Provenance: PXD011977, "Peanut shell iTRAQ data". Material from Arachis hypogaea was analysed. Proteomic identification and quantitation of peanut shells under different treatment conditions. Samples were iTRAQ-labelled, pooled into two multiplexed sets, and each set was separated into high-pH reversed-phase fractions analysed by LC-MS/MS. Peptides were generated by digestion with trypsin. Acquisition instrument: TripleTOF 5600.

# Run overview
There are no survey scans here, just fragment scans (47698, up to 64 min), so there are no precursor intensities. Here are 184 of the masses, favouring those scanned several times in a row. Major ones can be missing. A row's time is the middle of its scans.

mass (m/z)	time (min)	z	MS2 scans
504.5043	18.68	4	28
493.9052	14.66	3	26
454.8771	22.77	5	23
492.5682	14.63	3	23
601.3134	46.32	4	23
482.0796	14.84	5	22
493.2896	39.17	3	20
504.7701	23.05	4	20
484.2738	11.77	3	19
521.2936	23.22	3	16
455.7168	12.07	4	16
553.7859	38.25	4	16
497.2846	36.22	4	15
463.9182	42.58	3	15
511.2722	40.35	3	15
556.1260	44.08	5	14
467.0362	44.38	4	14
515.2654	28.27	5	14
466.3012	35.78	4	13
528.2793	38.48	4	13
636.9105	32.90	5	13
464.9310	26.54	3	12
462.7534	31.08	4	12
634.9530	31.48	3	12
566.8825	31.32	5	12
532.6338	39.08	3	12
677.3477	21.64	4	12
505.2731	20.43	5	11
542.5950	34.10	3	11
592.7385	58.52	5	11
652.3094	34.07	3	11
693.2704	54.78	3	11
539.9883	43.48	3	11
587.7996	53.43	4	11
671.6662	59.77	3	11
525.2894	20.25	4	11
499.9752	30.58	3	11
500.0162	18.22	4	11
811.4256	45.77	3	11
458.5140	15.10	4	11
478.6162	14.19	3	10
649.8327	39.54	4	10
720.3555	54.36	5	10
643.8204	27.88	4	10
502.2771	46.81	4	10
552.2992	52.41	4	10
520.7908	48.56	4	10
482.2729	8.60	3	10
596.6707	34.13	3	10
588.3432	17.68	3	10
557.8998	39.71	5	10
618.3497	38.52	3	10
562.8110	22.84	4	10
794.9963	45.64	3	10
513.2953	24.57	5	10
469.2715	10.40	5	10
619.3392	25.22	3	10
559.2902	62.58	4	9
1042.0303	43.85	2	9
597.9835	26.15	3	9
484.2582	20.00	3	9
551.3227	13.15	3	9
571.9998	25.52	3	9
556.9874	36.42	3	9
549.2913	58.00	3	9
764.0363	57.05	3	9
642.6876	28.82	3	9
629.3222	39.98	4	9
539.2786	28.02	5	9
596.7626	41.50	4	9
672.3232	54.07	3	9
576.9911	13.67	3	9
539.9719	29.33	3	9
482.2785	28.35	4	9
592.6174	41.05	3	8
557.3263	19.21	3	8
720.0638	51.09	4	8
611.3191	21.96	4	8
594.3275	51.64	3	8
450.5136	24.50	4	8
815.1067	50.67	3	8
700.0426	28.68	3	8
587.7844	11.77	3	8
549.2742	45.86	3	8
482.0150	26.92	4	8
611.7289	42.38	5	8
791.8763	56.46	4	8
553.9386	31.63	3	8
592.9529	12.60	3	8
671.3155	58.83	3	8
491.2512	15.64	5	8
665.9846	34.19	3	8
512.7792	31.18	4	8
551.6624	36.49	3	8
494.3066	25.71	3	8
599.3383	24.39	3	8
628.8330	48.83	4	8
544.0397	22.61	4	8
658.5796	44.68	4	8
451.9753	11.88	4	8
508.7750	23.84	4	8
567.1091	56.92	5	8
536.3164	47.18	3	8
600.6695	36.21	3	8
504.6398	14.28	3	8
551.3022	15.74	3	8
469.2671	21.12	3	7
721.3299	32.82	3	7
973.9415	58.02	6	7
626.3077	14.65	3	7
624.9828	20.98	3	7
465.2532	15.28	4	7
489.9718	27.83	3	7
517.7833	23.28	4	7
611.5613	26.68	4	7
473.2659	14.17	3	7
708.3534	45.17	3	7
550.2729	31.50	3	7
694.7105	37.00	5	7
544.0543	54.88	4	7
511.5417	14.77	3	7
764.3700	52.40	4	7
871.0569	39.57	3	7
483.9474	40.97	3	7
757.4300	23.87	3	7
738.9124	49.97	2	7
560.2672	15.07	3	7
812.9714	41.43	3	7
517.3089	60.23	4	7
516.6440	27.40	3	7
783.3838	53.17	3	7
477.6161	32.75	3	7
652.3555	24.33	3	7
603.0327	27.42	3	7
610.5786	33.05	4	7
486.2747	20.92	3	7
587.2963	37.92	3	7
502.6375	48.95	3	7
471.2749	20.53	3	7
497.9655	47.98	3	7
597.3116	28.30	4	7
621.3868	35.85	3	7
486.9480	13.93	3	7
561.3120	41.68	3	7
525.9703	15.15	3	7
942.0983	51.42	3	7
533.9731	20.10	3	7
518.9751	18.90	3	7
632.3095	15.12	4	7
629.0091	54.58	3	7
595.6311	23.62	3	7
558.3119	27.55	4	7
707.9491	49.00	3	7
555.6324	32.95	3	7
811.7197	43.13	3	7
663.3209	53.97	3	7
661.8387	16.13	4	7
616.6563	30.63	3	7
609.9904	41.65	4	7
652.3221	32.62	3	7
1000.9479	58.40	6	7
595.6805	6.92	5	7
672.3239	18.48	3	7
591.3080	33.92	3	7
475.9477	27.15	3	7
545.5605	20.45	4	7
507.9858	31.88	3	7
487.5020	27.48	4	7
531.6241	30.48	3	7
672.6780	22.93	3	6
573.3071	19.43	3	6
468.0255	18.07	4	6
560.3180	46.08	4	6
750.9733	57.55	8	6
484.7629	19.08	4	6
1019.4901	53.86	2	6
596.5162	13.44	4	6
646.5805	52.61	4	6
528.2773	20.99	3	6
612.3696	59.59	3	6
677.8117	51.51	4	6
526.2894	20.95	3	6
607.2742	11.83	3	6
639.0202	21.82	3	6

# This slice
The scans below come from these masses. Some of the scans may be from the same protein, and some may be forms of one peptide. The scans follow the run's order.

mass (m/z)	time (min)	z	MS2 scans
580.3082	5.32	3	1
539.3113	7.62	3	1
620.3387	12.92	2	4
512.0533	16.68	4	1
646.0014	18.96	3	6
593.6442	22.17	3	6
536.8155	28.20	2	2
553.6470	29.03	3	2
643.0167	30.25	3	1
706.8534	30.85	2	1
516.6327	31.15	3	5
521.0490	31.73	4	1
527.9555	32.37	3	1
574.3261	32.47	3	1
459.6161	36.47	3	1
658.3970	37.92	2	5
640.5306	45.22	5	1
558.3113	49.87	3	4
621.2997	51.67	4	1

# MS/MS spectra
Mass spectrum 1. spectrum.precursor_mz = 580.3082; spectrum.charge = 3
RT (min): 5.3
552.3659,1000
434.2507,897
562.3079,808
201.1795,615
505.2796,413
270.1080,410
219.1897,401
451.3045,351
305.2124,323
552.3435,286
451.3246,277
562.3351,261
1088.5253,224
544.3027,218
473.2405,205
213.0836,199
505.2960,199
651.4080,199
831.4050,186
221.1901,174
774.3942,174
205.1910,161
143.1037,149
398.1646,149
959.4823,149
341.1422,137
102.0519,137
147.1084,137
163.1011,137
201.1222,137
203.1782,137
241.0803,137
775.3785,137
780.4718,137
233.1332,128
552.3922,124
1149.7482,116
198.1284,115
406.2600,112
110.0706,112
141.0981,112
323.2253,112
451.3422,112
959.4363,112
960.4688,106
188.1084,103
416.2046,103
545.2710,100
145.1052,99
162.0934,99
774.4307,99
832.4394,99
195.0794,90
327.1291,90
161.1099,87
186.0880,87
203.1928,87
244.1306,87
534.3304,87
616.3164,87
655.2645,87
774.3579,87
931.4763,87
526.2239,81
Annotation: immonium E (102.0519); internal-GPD (270.1080); intact tag (305.2124); internal-GPDG (327.1291); internal-AGPD (341.1422); internal-PDGQ (398.1646); a1 (406.2600); b1 (434.2507); y1 (451.3246); b2 (505.2960); a3 (534.3304); b3-H2O (544.3027); y2 (552.3659); b3 (562.3079); b5 (774.3942); y4 (780.4718); b6 (831.4050); a7 (931.4763); b7 (959.4823); b8 (1088.5253)
Interpretation: [iTRAQ8plex]-EAGPDGQEVTK[iTRAQ8plex] (confidence 99%)

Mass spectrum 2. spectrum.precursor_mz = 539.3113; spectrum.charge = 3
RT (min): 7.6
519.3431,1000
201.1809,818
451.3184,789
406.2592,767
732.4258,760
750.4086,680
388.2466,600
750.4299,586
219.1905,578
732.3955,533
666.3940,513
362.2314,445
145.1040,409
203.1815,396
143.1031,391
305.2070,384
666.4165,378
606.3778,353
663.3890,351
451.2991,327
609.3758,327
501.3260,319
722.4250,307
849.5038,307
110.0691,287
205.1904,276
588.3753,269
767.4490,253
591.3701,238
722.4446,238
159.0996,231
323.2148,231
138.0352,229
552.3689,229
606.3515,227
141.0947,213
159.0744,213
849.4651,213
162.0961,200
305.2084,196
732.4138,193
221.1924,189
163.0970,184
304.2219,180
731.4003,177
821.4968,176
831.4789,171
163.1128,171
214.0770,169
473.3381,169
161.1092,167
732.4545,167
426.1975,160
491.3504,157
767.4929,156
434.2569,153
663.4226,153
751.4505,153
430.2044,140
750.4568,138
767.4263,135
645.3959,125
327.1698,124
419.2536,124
Annotation: y3(2+) (305.2070); intact tag (305.2084); b1 (406.2592); y1 (451.3184); a2 (491.3504); b2-H2O (501.3260); b2 (519.3431); y2 (552.3689); b3-H2O (588.3753); y3-H2O (591.3701); b3 (606.3778); y3 (609.3758); b4-H2O (645.3959); b4 (663.3890); y4 (666.4165); a5 (722.4446); b5-H2O (732.4138); b5 (750.4299); y5 (767.4490); a6 (821.4968); b6-H2O (831.4789); b6 (849.5038)
Interpretation: [iTRAQ8plex]-TISGSVTGGTK[iTRAQ8plex] (confidence 99%)

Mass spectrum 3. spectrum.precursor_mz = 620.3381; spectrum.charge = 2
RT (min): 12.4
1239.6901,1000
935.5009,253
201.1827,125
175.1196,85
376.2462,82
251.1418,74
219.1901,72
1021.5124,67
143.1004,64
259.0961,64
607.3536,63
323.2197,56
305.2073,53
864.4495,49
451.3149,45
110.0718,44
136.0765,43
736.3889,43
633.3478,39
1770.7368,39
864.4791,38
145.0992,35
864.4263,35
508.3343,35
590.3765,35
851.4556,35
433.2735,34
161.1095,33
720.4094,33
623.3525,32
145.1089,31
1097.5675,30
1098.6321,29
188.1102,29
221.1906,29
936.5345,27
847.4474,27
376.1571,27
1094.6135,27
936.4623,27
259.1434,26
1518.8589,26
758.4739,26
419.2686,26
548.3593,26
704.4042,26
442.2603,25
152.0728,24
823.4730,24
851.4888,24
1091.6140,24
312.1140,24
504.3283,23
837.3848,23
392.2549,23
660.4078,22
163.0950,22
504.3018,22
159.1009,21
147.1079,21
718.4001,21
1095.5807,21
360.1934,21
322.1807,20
Annotation: y1 (175.1196); y2-NH3 (259.1434); intact tag (305.2073); y6-NH3(2+) (360.1934); b1 (376.2462); b2 (504.3018); y5 (607.3536); b3 (633.3478); b4 (704.4042); y6-H2O (718.4001); y6 (736.3889); y7-NH3 (847.4474); b5 (851.4556); y7 (864.4495); prec (1239.6901)
Interpretation: [iTRAQ8plex]-AQEAFLTR (confidence 99%)

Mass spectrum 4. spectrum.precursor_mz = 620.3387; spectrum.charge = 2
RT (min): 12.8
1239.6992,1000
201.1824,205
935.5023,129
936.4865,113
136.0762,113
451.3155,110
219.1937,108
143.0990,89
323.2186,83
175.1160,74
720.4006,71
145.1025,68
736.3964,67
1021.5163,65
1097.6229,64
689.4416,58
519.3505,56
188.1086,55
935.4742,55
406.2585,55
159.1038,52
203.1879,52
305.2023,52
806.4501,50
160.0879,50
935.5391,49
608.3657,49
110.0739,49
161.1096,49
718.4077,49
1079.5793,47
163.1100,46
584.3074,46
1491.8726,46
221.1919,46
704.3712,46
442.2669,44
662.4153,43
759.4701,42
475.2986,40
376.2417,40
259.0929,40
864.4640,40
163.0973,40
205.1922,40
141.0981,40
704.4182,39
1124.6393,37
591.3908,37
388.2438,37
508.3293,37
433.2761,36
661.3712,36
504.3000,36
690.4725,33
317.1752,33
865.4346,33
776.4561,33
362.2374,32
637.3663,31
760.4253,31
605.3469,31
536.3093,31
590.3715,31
The same precursor as scan 3 and at about the same time. Recurring here: scan 3's b1, b2, y1, y6 and y7.
Annotation: y1 (175.1160); intact tag (305.2023); b1 (376.2417); b2 (504.3000); y4 (536.3093); a3 (605.3469); b4 (704.3712); y6 (736.3964); y7 (864.4640)
Interpretation: [iTRAQ8plex]-AQEAFLTR (confidence 90%)

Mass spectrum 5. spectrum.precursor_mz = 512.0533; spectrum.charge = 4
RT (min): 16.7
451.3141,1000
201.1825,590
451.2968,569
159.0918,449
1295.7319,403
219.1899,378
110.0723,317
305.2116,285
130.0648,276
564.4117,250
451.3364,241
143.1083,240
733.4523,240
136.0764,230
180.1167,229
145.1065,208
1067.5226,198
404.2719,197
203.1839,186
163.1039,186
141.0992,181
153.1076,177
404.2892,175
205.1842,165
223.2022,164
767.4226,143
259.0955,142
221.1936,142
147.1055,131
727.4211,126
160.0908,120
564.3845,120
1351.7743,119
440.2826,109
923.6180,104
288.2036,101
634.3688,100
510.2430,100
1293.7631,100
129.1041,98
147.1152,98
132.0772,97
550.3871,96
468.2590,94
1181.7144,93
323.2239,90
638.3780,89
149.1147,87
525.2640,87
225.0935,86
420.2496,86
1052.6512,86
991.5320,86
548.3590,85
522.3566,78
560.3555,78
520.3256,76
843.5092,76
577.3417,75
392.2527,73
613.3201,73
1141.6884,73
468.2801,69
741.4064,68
Annotation: immonium W (159.0918); intact tag (305.2116); b1 (404.2892); y1 (451.3141); y2 (564.4117); y3-NH3 (733.4523); b7(2+) (741.4064); b3 (923.6180); b4 (1052.6512); b5 (1181.7144); b6 (1295.7319)
Interpretation: [iTRAQ8plex]-VSK[iTRAQ8plex]EENWLK[iTRAQ8plex] (confidence 90%)

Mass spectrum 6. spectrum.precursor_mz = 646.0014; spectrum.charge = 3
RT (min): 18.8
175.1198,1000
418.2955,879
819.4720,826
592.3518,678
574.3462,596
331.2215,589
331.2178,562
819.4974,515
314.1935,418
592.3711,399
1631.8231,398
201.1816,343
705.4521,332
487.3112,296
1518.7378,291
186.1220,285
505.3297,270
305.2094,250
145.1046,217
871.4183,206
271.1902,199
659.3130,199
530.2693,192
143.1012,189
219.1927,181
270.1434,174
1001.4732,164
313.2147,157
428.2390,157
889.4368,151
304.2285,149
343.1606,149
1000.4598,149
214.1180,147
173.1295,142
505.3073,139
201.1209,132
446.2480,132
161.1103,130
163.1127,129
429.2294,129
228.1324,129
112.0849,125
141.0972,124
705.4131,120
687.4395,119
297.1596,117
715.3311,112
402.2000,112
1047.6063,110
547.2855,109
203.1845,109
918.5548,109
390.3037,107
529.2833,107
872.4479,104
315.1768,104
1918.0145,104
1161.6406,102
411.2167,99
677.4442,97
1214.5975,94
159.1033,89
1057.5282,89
Annotation: immonium R-NH3 (112.0849); internal-SI-CO (173.1295); y1 (175.1198); internal-NV-CO (186.1220); internal-SI (201.1209); internal-NV (214.1180); internal-IN (228.1324); intact tag (305.2094); y2-H2O (313.2147); y2-NH3 (314.1935); y2 (331.2215); internal-NVE (343.1606); a1 (390.3037); internal-SSIN (402.2000); b1 (418.2955); y3-H2O (428.2390); y3-NH3 (429.2294); y3 (446.2480); b2-H2O (487.3112); b2 (505.3297); y4-H2O (529.2833); y4-NH3 (530.2693); y4 (547.2855); b3-H2O (574.3462); b3 (592.3518); y5-NH3 (659.3130); a4 (677.4442); b4-H2O (687.4395); b4 (705.4521); b5 (819.4974); y7-H2O (871.4183); y7-NH3 (872.4479); y7 (889.4368); b6 (918.5548); y8-H2O (1000.4598); y8-NH3 (1001.4732); b7 (1047.6063); b8 (1161.6406); y10-NH3 (1214.5975); y13 (1518.7378)
Interpretation: [iTRAQ8plex]-LSSINVENVETN[Deamidated]RR (confidence 99%)

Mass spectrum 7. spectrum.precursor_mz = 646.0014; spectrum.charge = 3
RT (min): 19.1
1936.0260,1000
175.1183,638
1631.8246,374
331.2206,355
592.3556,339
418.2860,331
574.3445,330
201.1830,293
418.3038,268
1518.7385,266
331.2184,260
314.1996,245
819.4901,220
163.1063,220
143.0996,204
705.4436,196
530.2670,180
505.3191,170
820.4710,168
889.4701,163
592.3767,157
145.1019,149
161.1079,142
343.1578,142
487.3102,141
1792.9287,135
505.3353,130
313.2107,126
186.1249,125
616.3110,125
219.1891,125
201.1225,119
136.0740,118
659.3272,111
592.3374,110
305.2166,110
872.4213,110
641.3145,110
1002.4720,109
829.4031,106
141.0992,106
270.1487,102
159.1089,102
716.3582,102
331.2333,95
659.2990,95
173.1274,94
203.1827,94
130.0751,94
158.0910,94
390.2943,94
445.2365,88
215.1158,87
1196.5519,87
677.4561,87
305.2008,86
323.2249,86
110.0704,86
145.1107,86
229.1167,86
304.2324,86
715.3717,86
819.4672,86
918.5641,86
Same precursor as scan 6 and at about the same time. The peaks in common include scan 6's b2, b3, b4, b5, b6, y1, y2 and y13.
Annotation: y1-NH3 (158.0910); y1 (175.1183); y3-NH3(2+) (215.1158); intact tag (305.2166); y2-H2O (313.2107); y2-NH3 (314.1996); y2 (331.2206); internal-NVE (343.1578); a1 (390.2943); b1 (418.3038); y7(2+) (445.2365); b2-H2O (487.3102); b2 (505.3353); y4-NH3 (530.2670); b3-H2O (574.3445); b3 (592.3556); y10(2+) (616.3110); y5-NH3 (659.2990); a4 (677.4561); b4 (705.4436); y12(2+) (716.3582); b5 (819.4901); y7-NH3 (872.4213); y7 (889.4701); b6 (918.5641); y13 (1518.7385); prec (1936.0260)
Interpretation: [iTRAQ8plex]-LSSINVENVETN[Deamidated]RR (confidence 99%)

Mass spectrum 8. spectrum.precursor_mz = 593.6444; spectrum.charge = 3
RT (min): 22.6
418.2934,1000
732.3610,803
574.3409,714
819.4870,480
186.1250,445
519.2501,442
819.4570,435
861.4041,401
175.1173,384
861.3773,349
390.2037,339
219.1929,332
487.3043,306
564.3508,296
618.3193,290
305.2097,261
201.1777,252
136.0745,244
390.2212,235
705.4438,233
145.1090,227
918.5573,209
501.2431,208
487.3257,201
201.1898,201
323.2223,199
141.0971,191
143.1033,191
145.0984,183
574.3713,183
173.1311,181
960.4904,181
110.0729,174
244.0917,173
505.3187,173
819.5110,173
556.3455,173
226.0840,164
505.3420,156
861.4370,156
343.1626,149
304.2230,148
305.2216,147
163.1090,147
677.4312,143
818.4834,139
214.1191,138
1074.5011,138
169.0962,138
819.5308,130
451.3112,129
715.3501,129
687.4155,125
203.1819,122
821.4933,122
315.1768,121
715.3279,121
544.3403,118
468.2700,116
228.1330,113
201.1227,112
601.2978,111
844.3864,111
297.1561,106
Compared with scan 6, the neutral mass is about 157.07 Da lighter. Recurring here: scan 6's b1, b2, b4, b5, b6 and y1. Moved by the same mass: scan 6's y7 to 732.3610 (y6 here).
Annotation: internal-SI-CO (173.1311); y1 (175.1173); internal-NV-CO (186.1250); internal-SI (201.1227); internal-NV (214.1191); internal-EN-H2O (226.0840); internal-IN (228.1330); internal-EN (244.0917); intact tag (305.2097); internal-NVE (343.1626); y3 (390.2037); b1 (418.2934); b2-H2O (487.3257); y4-H2O (501.2431); b2 (505.3187); y4 (519.2501); a3 (564.3508); b3-H2O (574.3409); y5-NH3 (601.2978); y5 (618.3193); b4-H2O (687.4155); b4 (705.4438); y6-NH3 (715.3279); y6 (732.3610); b5 (819.4870); y7-NH3 (844.3864); y7 (861.4041); b6 (918.5573); y8 (960.4904); y9 (1074.5011)
Interpretation: [iTRAQ8plex]-LSSINVENVETNR (confidence 99%)

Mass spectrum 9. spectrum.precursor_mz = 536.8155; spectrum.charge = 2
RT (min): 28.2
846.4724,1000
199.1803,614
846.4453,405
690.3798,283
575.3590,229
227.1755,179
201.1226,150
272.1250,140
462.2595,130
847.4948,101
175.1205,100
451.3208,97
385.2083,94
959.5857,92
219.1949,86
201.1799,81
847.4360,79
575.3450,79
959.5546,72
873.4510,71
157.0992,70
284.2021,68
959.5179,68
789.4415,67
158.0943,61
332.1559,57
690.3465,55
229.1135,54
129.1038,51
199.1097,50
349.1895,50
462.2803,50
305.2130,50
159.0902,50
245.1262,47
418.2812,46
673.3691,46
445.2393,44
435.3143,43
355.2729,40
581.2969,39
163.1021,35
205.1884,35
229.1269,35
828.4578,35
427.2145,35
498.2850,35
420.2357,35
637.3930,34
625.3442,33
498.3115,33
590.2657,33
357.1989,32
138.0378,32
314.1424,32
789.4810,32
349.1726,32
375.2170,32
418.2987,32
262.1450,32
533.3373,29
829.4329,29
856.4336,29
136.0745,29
Annotation: internal-GV-CO (129.1038); internal-GV (157.0992); y1-NH3 (158.0943); y1 (175.1205); a2 (199.1803); internal-LS (201.1226); b2 (227.1755); y2-NH3 (245.1262); y2 (262.1450); internal-GVD (272.1250); b3 (284.2021); y3-NH3 (332.1559); y3 (349.1895); internal-IGVD (385.2083); y4-NH3 (445.2393); y4 (462.2595); b5 (498.2850); y5 (575.3450); y6-NH3 (673.3691); y6 (690.3798); y7 (789.4415); y8-H2O (828.4578); y8-NH3 (829.4329); y8 (846.4724); y9 (959.5546)
Interpretation: IIGVDILSSR (confidence 99%)

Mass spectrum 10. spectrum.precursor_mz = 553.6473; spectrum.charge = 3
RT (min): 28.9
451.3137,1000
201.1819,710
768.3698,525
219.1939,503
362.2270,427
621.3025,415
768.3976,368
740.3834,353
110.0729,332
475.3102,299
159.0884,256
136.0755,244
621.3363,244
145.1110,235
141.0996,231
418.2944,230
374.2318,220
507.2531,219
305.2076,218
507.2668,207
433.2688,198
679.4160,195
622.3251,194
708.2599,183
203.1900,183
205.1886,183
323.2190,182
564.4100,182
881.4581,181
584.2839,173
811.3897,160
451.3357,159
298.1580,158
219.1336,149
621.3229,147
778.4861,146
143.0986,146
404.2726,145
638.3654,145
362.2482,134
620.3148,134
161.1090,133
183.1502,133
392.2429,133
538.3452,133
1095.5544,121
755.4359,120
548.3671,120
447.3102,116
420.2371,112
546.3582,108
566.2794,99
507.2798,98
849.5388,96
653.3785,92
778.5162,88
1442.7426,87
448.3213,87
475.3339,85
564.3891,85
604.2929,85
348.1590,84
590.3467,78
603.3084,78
Annotation: intact tag (305.2076); b1 (392.2429); y1 (451.3137); b2 (507.2668); y2 (564.4100); b3-H2O (603.3084); b3-NH3 (604.2929); b3 (621.3229); y3 (679.4160); a4 (740.3834); b4 (768.3698); y4 (778.4861); b5 (881.4581); b7 (1095.5544)
Interpretation: [iTRAQ8plex]-SDNFLVDIK[iTRAQ8plex] (confidence 99%)

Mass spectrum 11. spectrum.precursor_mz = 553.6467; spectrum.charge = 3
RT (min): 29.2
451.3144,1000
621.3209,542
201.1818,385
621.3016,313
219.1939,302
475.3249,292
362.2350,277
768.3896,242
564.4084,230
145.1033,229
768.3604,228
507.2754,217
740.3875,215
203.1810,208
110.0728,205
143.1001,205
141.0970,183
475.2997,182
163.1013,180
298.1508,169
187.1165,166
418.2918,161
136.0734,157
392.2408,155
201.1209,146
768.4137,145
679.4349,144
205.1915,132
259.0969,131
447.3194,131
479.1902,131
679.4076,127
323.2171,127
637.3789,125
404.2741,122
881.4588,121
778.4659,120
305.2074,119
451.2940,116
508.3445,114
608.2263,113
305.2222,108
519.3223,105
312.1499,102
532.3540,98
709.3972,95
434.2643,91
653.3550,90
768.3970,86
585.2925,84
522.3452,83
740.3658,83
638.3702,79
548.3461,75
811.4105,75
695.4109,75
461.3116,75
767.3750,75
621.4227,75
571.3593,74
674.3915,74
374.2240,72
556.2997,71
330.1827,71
The same precursor as scan 10 and at about the same time. Shared peaks include that scan's b1, b2, b3, b5, y1 and y2.
Annotation: b1 (392.2408); y1 (451.3144); b2 (507.2754); y2 (564.4084); b3 (621.3209); y3 (679.4349); a4 (740.3875); b4 (768.3896); b5 (881.4588)
Interpretation: [iTRAQ8plex]-SDNFLVDIK[iTRAQ8plex] (confidence 99%)

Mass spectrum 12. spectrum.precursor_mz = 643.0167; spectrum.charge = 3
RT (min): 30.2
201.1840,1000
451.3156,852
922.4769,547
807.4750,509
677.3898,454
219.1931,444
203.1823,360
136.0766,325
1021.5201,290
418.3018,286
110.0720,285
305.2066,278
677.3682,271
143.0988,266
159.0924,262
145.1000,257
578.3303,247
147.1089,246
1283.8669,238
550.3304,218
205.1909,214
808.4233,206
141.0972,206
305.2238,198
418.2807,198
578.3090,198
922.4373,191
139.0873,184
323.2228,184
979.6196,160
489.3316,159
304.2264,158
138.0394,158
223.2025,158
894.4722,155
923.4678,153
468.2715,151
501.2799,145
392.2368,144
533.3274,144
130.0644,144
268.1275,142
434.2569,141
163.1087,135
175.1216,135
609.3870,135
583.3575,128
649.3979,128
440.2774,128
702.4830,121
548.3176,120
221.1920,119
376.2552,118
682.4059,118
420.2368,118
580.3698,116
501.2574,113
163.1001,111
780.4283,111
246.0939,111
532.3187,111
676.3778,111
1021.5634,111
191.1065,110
Annotation: immonium W (159.0924); y3(2+) (305.2066); b1 (392.2368); y1 (451.3156); a2 (550.3304); b2 (578.3303); y3 (609.3870); a3 (649.3979); b3 (677.3898); a4 (780.4283); y5 (807.4750); b4 (808.4233); a5 (894.4722); b5 (922.4769); b5 M+1 (923.4678); b6 (1021.5634)
Interpretation: [iTRAQ8plex]-SWVMNVVPTSAK[iTRAQ8plex] (confidence 95%)

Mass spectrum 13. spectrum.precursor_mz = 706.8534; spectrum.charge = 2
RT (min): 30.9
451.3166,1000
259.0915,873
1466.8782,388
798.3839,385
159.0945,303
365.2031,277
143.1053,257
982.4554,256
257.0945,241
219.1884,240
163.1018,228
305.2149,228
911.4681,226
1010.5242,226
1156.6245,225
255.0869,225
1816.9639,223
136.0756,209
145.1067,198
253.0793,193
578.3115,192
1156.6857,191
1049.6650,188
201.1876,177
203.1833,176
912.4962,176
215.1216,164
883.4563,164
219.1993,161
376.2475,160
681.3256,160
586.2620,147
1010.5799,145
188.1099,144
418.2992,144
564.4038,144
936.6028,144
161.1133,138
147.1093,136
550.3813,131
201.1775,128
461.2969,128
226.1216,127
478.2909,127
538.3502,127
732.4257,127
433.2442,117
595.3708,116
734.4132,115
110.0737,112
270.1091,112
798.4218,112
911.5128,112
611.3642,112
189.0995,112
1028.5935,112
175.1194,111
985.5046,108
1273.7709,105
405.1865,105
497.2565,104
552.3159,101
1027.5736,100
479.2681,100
Annotation: no assignments
Interpretation: no peptide assigned

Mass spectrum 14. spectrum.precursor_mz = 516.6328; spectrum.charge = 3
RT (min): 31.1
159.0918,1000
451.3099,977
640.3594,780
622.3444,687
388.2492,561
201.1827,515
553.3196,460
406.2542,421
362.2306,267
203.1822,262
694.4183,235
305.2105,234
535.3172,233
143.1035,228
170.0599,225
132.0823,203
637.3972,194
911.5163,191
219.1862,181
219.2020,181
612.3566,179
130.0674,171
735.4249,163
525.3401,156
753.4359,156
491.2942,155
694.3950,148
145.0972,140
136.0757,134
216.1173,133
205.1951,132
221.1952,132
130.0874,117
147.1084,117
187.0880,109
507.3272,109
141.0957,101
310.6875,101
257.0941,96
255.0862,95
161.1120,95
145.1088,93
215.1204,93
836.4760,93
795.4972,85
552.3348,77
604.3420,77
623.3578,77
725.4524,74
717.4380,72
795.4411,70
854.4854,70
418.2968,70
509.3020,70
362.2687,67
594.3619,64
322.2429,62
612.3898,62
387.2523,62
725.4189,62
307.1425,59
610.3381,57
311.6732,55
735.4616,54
Annotation: immonium W (159.0918); intact tag (305.2105); y2-NH3(2+) (310.6875); b1 (406.2542); y1 (451.3099); a2 (525.3401); b2-H2O (535.3172); b2 (553.3196); a3 (612.3566); b3-H2O (622.3444); b3-H2O M+1 (623.3578); y2 (637.3972); b3 (640.3594); y3 (694.4183); a4 (725.4524); b4-H2O (735.4249); b4 (753.4359); y4 (795.4411); b5-H2O (836.4760); b5 (854.4854); b6 (911.5163)
Interpretation: [iTRAQ8plex]-TFSLTGWK[iTRAQ8plex] (confidence 99%)

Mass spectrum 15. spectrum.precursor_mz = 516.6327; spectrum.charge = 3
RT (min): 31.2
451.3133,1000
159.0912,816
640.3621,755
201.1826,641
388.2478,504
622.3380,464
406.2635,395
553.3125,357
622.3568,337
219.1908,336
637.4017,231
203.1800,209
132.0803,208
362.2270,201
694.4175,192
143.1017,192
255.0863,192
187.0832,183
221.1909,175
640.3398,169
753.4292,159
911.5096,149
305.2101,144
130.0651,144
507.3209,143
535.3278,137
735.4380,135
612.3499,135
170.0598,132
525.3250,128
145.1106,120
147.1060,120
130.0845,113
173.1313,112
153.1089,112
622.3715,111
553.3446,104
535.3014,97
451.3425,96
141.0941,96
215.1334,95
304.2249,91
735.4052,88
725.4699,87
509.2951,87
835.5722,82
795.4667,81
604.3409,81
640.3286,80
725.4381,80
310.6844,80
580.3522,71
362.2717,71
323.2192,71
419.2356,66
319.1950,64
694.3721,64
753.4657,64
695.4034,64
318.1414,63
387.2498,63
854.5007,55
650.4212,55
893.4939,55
Same precursor as scan 14 and at about the same time. Recurring here: that scan's b1, b3, b4, b5, b6, y1, y2 and y3.
Annotation: immonium W (159.0912); intact tag (305.2101); y2-NH3(2+) (310.6844); y2(2+) (319.1950); b1 (406.2635); y1 (451.3133); a2 (525.3250); b2-H2O (535.3278); b2 (553.3446); a3 (612.3499); b3-H2O (622.3568); y2 (637.4017); b3 (640.3621); y3 (694.4175); b4-H2O (735.4380); b4 (753.4292); y4 (795.4667); b5 (854.5007); b6-H2O (893.4939); b6 (911.5096)
Interpretation: [iTRAQ8plex]-TFSLTGWK[iTRAQ8plex] (confidence 99%)

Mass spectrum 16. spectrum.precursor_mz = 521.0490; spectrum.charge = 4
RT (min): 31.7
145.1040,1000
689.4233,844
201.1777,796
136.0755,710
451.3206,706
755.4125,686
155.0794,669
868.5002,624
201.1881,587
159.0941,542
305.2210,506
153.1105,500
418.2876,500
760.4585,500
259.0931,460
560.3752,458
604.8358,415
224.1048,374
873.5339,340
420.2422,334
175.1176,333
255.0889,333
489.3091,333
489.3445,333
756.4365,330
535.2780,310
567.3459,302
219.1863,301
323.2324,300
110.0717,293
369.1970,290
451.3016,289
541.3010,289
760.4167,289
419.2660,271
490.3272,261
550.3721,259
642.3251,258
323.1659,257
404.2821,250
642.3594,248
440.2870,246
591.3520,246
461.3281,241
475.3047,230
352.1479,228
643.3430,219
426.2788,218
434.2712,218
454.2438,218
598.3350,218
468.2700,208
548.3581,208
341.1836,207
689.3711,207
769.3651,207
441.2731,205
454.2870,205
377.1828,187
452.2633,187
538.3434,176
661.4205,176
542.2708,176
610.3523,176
Annotation: immonium H (110.0717); y1 (175.1176); internal-PGSV (341.1836); y3 (369.1970); b1 (418.2876); y13(3+) (441.2731); a2 (461.3281); b2 (489.3445); y5 (541.3010); b3 (560.3752); internal-PGSVLI (567.3459); y12(2+) (604.8358); y6 (642.3251); a4 (661.4205); b4 (689.4233); y7 (755.4125); b5 (760.4585); y8 (868.5002); b6 (873.5339)
Interpretation: [iTRAQ8plex]-IAAEAIPGSVLITTAHGR (confidence 99%)

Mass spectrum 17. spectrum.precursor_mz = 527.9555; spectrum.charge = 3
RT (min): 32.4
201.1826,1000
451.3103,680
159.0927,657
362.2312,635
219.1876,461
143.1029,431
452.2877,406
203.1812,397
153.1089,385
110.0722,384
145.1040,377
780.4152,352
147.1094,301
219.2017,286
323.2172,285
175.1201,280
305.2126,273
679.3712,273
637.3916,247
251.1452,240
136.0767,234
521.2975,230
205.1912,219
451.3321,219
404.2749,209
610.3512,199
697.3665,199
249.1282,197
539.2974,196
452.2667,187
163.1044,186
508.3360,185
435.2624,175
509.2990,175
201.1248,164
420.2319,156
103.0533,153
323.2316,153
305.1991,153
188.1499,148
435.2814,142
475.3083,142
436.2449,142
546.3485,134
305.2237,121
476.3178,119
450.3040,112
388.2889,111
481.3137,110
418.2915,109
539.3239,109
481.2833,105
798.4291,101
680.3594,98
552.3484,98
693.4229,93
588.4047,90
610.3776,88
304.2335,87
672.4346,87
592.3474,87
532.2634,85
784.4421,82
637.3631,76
Annotation: immonium W (159.0927); intact tag (305.2126); y1 (451.3103); b1 (452.2877); b2-H2O (521.2975); b2 (539.3239); b3-H2O (592.3474); b3 (610.3512); y2 (637.3916); b4-H2O (679.3712); b4 (697.3665); b5-H2O (780.4152); y3 (784.4421); b5 (798.4291)
Interpretation: [iTRAQ8plex]-FSASTFWK[iTRAQ8plex] (confidence 95%)

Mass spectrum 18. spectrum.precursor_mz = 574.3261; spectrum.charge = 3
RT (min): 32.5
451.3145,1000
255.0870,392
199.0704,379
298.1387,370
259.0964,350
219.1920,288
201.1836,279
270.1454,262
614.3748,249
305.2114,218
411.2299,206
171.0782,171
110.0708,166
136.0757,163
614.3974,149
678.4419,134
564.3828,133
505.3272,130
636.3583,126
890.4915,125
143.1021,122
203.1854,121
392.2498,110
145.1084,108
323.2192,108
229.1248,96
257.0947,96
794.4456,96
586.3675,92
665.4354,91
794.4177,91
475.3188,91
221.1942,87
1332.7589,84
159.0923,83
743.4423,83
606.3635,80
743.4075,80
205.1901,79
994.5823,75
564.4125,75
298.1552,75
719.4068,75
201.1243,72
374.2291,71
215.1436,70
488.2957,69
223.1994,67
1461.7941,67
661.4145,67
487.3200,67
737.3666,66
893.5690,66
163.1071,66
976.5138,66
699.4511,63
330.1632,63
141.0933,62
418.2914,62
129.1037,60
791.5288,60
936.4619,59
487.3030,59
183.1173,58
Annotation: immonium Y (136.0757); intact tag (305.2114); b1 (392.2498); y1 (451.3145); b2-H2O (487.3200); b2 (505.3272); y2 (614.3748); b3 (636.3583); b4-H2O (719.4068); b5 (794.4456); b7-H2O (976.5138); b7 (994.5823)
Interpretation: [iTRAQ8plex]-SLMTGLSIYK[iTRAQ8plex] (confidence 95%)

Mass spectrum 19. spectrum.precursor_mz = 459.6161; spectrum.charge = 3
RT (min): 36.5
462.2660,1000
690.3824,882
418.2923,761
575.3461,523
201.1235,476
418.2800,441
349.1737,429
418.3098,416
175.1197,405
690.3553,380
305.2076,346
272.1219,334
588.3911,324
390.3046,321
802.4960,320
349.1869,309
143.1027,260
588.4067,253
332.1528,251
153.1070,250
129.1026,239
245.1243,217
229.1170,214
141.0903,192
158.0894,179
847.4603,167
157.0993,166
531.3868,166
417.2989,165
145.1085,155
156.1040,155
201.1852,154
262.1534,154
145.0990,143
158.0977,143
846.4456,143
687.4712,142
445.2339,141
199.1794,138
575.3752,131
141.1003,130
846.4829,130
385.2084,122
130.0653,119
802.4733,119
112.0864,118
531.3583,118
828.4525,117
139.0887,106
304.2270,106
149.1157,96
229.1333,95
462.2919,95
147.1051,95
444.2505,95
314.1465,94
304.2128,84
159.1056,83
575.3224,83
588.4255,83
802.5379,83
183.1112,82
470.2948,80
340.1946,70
Against scan 9, the neutral mass is about 304.21 Da heavier. The peaks in common include scan 9's y1, y3, y4, y5, y6 and y8. Shifted by that mass: that scan's b2 to 531.3868, b3 to 588.4067, b5 to 802.4960.
Annotation: immonium R-NH3 (112.0864); internal-GV-CO (129.1026); internal-GV (157.0993); y1-NH3 (158.0894); y1 (175.1197); internal-LS-H2O (183.1112); internal-LS (201.1235); internal-DI (229.1170); y2-NH3 (245.1243); y2 (262.1534); internal-GVD (272.1219); y3-NH3 (332.1528); y3 (349.1869); internal-IGVD (385.2084); a1 (390.3046); b1 (418.2923); y4-H2O (444.2505); y4-NH3 (445.2339); y4 (462.2660); b2 (531.3868); y5 (575.3461); b3 (588.4067); b4 (687.4712); y6 (690.3824); b5 (802.4960); y8-H2O (828.4525); y8 (846.4829)
Interpretation: [iTRAQ8plex]-IIGVDILSSR (confidence 99%)

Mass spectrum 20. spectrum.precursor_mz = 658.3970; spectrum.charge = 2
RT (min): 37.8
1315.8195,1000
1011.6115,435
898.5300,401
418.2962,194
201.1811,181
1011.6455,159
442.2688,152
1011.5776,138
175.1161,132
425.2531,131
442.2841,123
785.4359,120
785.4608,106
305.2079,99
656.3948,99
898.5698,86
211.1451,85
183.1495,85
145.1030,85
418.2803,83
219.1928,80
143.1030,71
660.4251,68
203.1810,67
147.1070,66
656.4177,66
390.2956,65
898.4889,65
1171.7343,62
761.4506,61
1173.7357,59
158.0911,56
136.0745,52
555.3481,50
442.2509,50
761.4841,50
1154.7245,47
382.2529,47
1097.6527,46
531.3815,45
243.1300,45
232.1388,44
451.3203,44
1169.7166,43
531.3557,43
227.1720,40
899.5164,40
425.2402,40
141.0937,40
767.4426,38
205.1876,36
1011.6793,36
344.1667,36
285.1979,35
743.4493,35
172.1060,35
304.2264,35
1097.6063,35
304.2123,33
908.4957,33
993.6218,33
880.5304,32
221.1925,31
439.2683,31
Annotation: y1-NH3 (158.0911); y1 (175.1161); y2 (232.1388); intact tag (305.2079); a1 (390.2956); b1 (418.2962); y4-NH3 (425.2531); y4 (442.2841); b2 (531.3815); y5 (555.3481); y6 (656.4177); b3 (660.4251); b4-H2O (743.4493); b4 (761.4841); y7-H2O (767.4426); y7 (785.4608); y8-H2O (880.5304); y8 (898.5300); prec (1315.8195)
Interpretation: [iTRAQ8plex]-ILETIPLGR (confidence 99%)

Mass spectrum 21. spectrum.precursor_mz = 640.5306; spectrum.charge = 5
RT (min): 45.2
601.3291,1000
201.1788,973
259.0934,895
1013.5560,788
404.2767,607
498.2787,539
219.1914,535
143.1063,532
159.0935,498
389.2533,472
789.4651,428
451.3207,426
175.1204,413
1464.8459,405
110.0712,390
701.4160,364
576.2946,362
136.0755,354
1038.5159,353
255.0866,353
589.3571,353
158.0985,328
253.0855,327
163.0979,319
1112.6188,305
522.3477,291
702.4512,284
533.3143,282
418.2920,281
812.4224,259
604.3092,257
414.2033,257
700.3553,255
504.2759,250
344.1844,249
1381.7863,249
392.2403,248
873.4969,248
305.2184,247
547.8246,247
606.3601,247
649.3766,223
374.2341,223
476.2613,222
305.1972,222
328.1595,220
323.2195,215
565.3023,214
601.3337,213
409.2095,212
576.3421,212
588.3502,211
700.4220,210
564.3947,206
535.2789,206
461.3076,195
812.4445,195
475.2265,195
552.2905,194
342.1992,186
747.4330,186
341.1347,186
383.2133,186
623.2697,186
Annotation: immonium H (110.0712); y1-NH3 (158.0985); y1 (175.1204); y6-NH3(2+) (342.1992); y3 (389.2533); b1 (404.2767); b2 (461.3076); b7-H2O(2+) (498.2787); y4 (504.2759); b8-H2O(2+) (547.8246); b3 (589.3571); y5 (601.3291); b9(2+) (606.3601); y6 (700.4220); b4 (702.4512); b5 (789.4651); b7 (1013.5560); b8 (1112.6188); b11 (1381.7863); b12-H2O (1464.8459)
Interpretation: [iTRAQ8plex]-VGQISHSVVLGTFNVGDQGEGIVPDLTR (confidence 99%)

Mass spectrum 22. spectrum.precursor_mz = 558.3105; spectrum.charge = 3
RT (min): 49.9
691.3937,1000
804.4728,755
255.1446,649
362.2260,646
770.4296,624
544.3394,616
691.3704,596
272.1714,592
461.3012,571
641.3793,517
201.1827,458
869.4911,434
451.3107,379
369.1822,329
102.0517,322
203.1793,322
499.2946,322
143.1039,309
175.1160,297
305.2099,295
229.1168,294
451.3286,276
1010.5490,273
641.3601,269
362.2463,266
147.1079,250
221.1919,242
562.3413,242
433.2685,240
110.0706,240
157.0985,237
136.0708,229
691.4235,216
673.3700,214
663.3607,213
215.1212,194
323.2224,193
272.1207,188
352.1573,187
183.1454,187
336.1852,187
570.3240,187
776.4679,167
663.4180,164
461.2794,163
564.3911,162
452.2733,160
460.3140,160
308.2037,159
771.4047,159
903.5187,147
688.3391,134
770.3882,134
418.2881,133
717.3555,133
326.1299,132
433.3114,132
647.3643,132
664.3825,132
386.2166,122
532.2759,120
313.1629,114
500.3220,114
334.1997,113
Annotation: immonium E (102.0517); y1 (175.1160); internal-VE (229.1168); y2-NH3 (255.1446); internal-EAA (272.1207); y2 (272.1714); intact tag (305.2099); b1 (362.2260); y3-NH3 (369.1822); y3 (386.2166); a2 (433.3114); b2 (461.3012); y4 (499.2946); b3-H2O (544.3394); b3 (562.3413); y5 (570.3240); y6 (641.3793); y12-H2O(2+) (647.3643); b4-H2O (673.3700); b4 (691.3937); y7 (770.4296); a5 (776.4679); b5 (804.4728); y8 (869.4911); b6 (903.5187)
Interpretation: [iTRAQ8plex]-GVTELVEAALNPR (confidence 99%)

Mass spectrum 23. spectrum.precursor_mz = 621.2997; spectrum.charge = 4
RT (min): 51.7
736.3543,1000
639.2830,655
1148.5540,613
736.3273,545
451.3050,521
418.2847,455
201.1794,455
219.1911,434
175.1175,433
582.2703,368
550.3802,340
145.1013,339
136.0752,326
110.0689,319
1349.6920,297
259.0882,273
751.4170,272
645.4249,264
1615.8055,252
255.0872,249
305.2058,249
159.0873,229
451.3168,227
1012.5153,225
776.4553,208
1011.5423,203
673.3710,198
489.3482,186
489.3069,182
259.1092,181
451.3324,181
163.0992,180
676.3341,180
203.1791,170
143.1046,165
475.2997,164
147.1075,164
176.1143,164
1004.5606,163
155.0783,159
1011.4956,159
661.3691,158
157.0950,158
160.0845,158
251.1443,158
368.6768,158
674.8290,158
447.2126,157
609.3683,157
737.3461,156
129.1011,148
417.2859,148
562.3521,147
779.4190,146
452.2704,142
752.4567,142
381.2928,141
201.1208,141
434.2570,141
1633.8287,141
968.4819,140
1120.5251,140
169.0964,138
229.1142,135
Annotation: immonium H (110.0689); y1 (175.1175); intact tag (305.2058); y6(2+) (368.6768); b1 (418.2847); b2 (489.3482); y4 (582.2703); y5 (639.2830); b9(2+) (674.8290); y6 (736.3543); y6 M+1 (737.3461); b4 (751.4170); b6 (1011.4956); b7 (1148.5540); b12-H2O (1615.8055); b12 (1633.8287)
Interpretation: [iTRAQ8plex]-LAFDMEHISPTSLPGMFER (confidence 99%)

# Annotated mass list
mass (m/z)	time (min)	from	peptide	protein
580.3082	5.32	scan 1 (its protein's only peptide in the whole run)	[iTRAQ8plex]-EAGPDGQEVTK[iTRAQ8plex]	S1 motif domain-containing protein (A0A445B891) (rests on one peptide)
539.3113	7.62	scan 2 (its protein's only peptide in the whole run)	[iTRAQ8plex]-TISGSVTGGTK[iTRAQ8plex]	Enoyl reductase (ER) domain-containing protein (A0A444ZWU7) (rests on one peptide)
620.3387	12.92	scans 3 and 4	[iTRAQ8plex]-AQEAFLTR	Fructose-bisphosphate aldolase (T2B9M0)
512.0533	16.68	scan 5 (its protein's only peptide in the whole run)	[iTRAQ8plex]-VSK[iTRAQ8plex]EENWLK[iTRAQ8plex]	DNA replication licensing factor MCM5 (A0A445EN43) (rests on one peptide)
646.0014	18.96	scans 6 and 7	[iTRAQ8plex]-LSSINVENVETN[Deamidated]RR	Fructose-bisphosphate aldolase (T2B9M0)
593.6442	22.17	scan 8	[iTRAQ8plex]-LSSINVENVETNR	Fructose-bisphosphate aldolase (T2B9M0)
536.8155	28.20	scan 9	IIGVDILSSR	Alcohol dehydrogenase 1 (A0A444Y8L6)
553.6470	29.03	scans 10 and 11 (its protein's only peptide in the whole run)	[iTRAQ8plex]-SDNFLVDIK[iTRAQ8plex]	Ribosomal RNA-processing protein 40 (A0A445EEW0) (rests on one peptide)
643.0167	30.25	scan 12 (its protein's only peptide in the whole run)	[iTRAQ8plex]-SWVMNVVPTSAK[iTRAQ8plex]	Methyltransferase (A0A445ARP6) (rests on one peptide)
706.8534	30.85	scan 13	unknown	-
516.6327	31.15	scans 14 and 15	[iTRAQ8plex]-TFSLTGWK[iTRAQ8plex]	Aminotransferase class I/classII large domain-containing protein (A0A445BT26)
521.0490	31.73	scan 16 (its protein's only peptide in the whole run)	[iTRAQ8plex]-IAAEAIPGSVLITTAHGR	Delta(3)-Delta(2)-enoyl-CoA isomerase (A0A444WY93) (rests on one peptide)
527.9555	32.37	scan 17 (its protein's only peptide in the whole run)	[iTRAQ8plex]-FSASTFWK[iTRAQ8plex]	Oxalate--CoA ligase (A0A445CZ64) (rests on one peptide)
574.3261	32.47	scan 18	[iTRAQ8plex]-SLMTGLSIYK[iTRAQ8plex]	Protein NLRC3 (A0A444Z6G1)
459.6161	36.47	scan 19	[iTRAQ8plex]-IIGVDILSSR	Alcohol dehydrogenase 1 (A0A444Y8L6)
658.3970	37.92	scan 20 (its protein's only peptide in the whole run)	[iTRAQ8plex]-ILETIPLGR	3-oxoacyl-[acyl-carrier-protein] reductase (A0A445DLI2) (rests on one peptide)
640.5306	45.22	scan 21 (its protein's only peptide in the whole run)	[iTRAQ8plex]-VGQISHSVVLGTFNVGDQGEGIVPDLTR	Ubiquitin-like domain-containing protein (A0A444YG33) (rests on one peptide)
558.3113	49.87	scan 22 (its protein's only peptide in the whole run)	[iTRAQ8plex]-GVTELVEAALNPR	Uncharacterized protein (A0A444Z977) (rests on one peptide)
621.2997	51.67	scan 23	[iTRAQ8plex]-LAFDMEHISPTSLPGMFER	Aminotransferase class I/classII large domain-containing protein (A0A445BT26)

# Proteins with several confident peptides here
- Scans 3, 4, 6, 7 and 8: 3 peptides of Fructose-bisphosphate aldolase (Ahy_A07g032979, T2B9M0). These scans cover residues 40-53 and 318-325 of its 358 residues.
- Scans 14, 15 and 23: 2 peptides of Aminotransferase class I/classII large domain-containing protein (Ahy_A08g038286, A0A445BT26). These scans cover residues 272-290 and 300-307 of its 453 residues.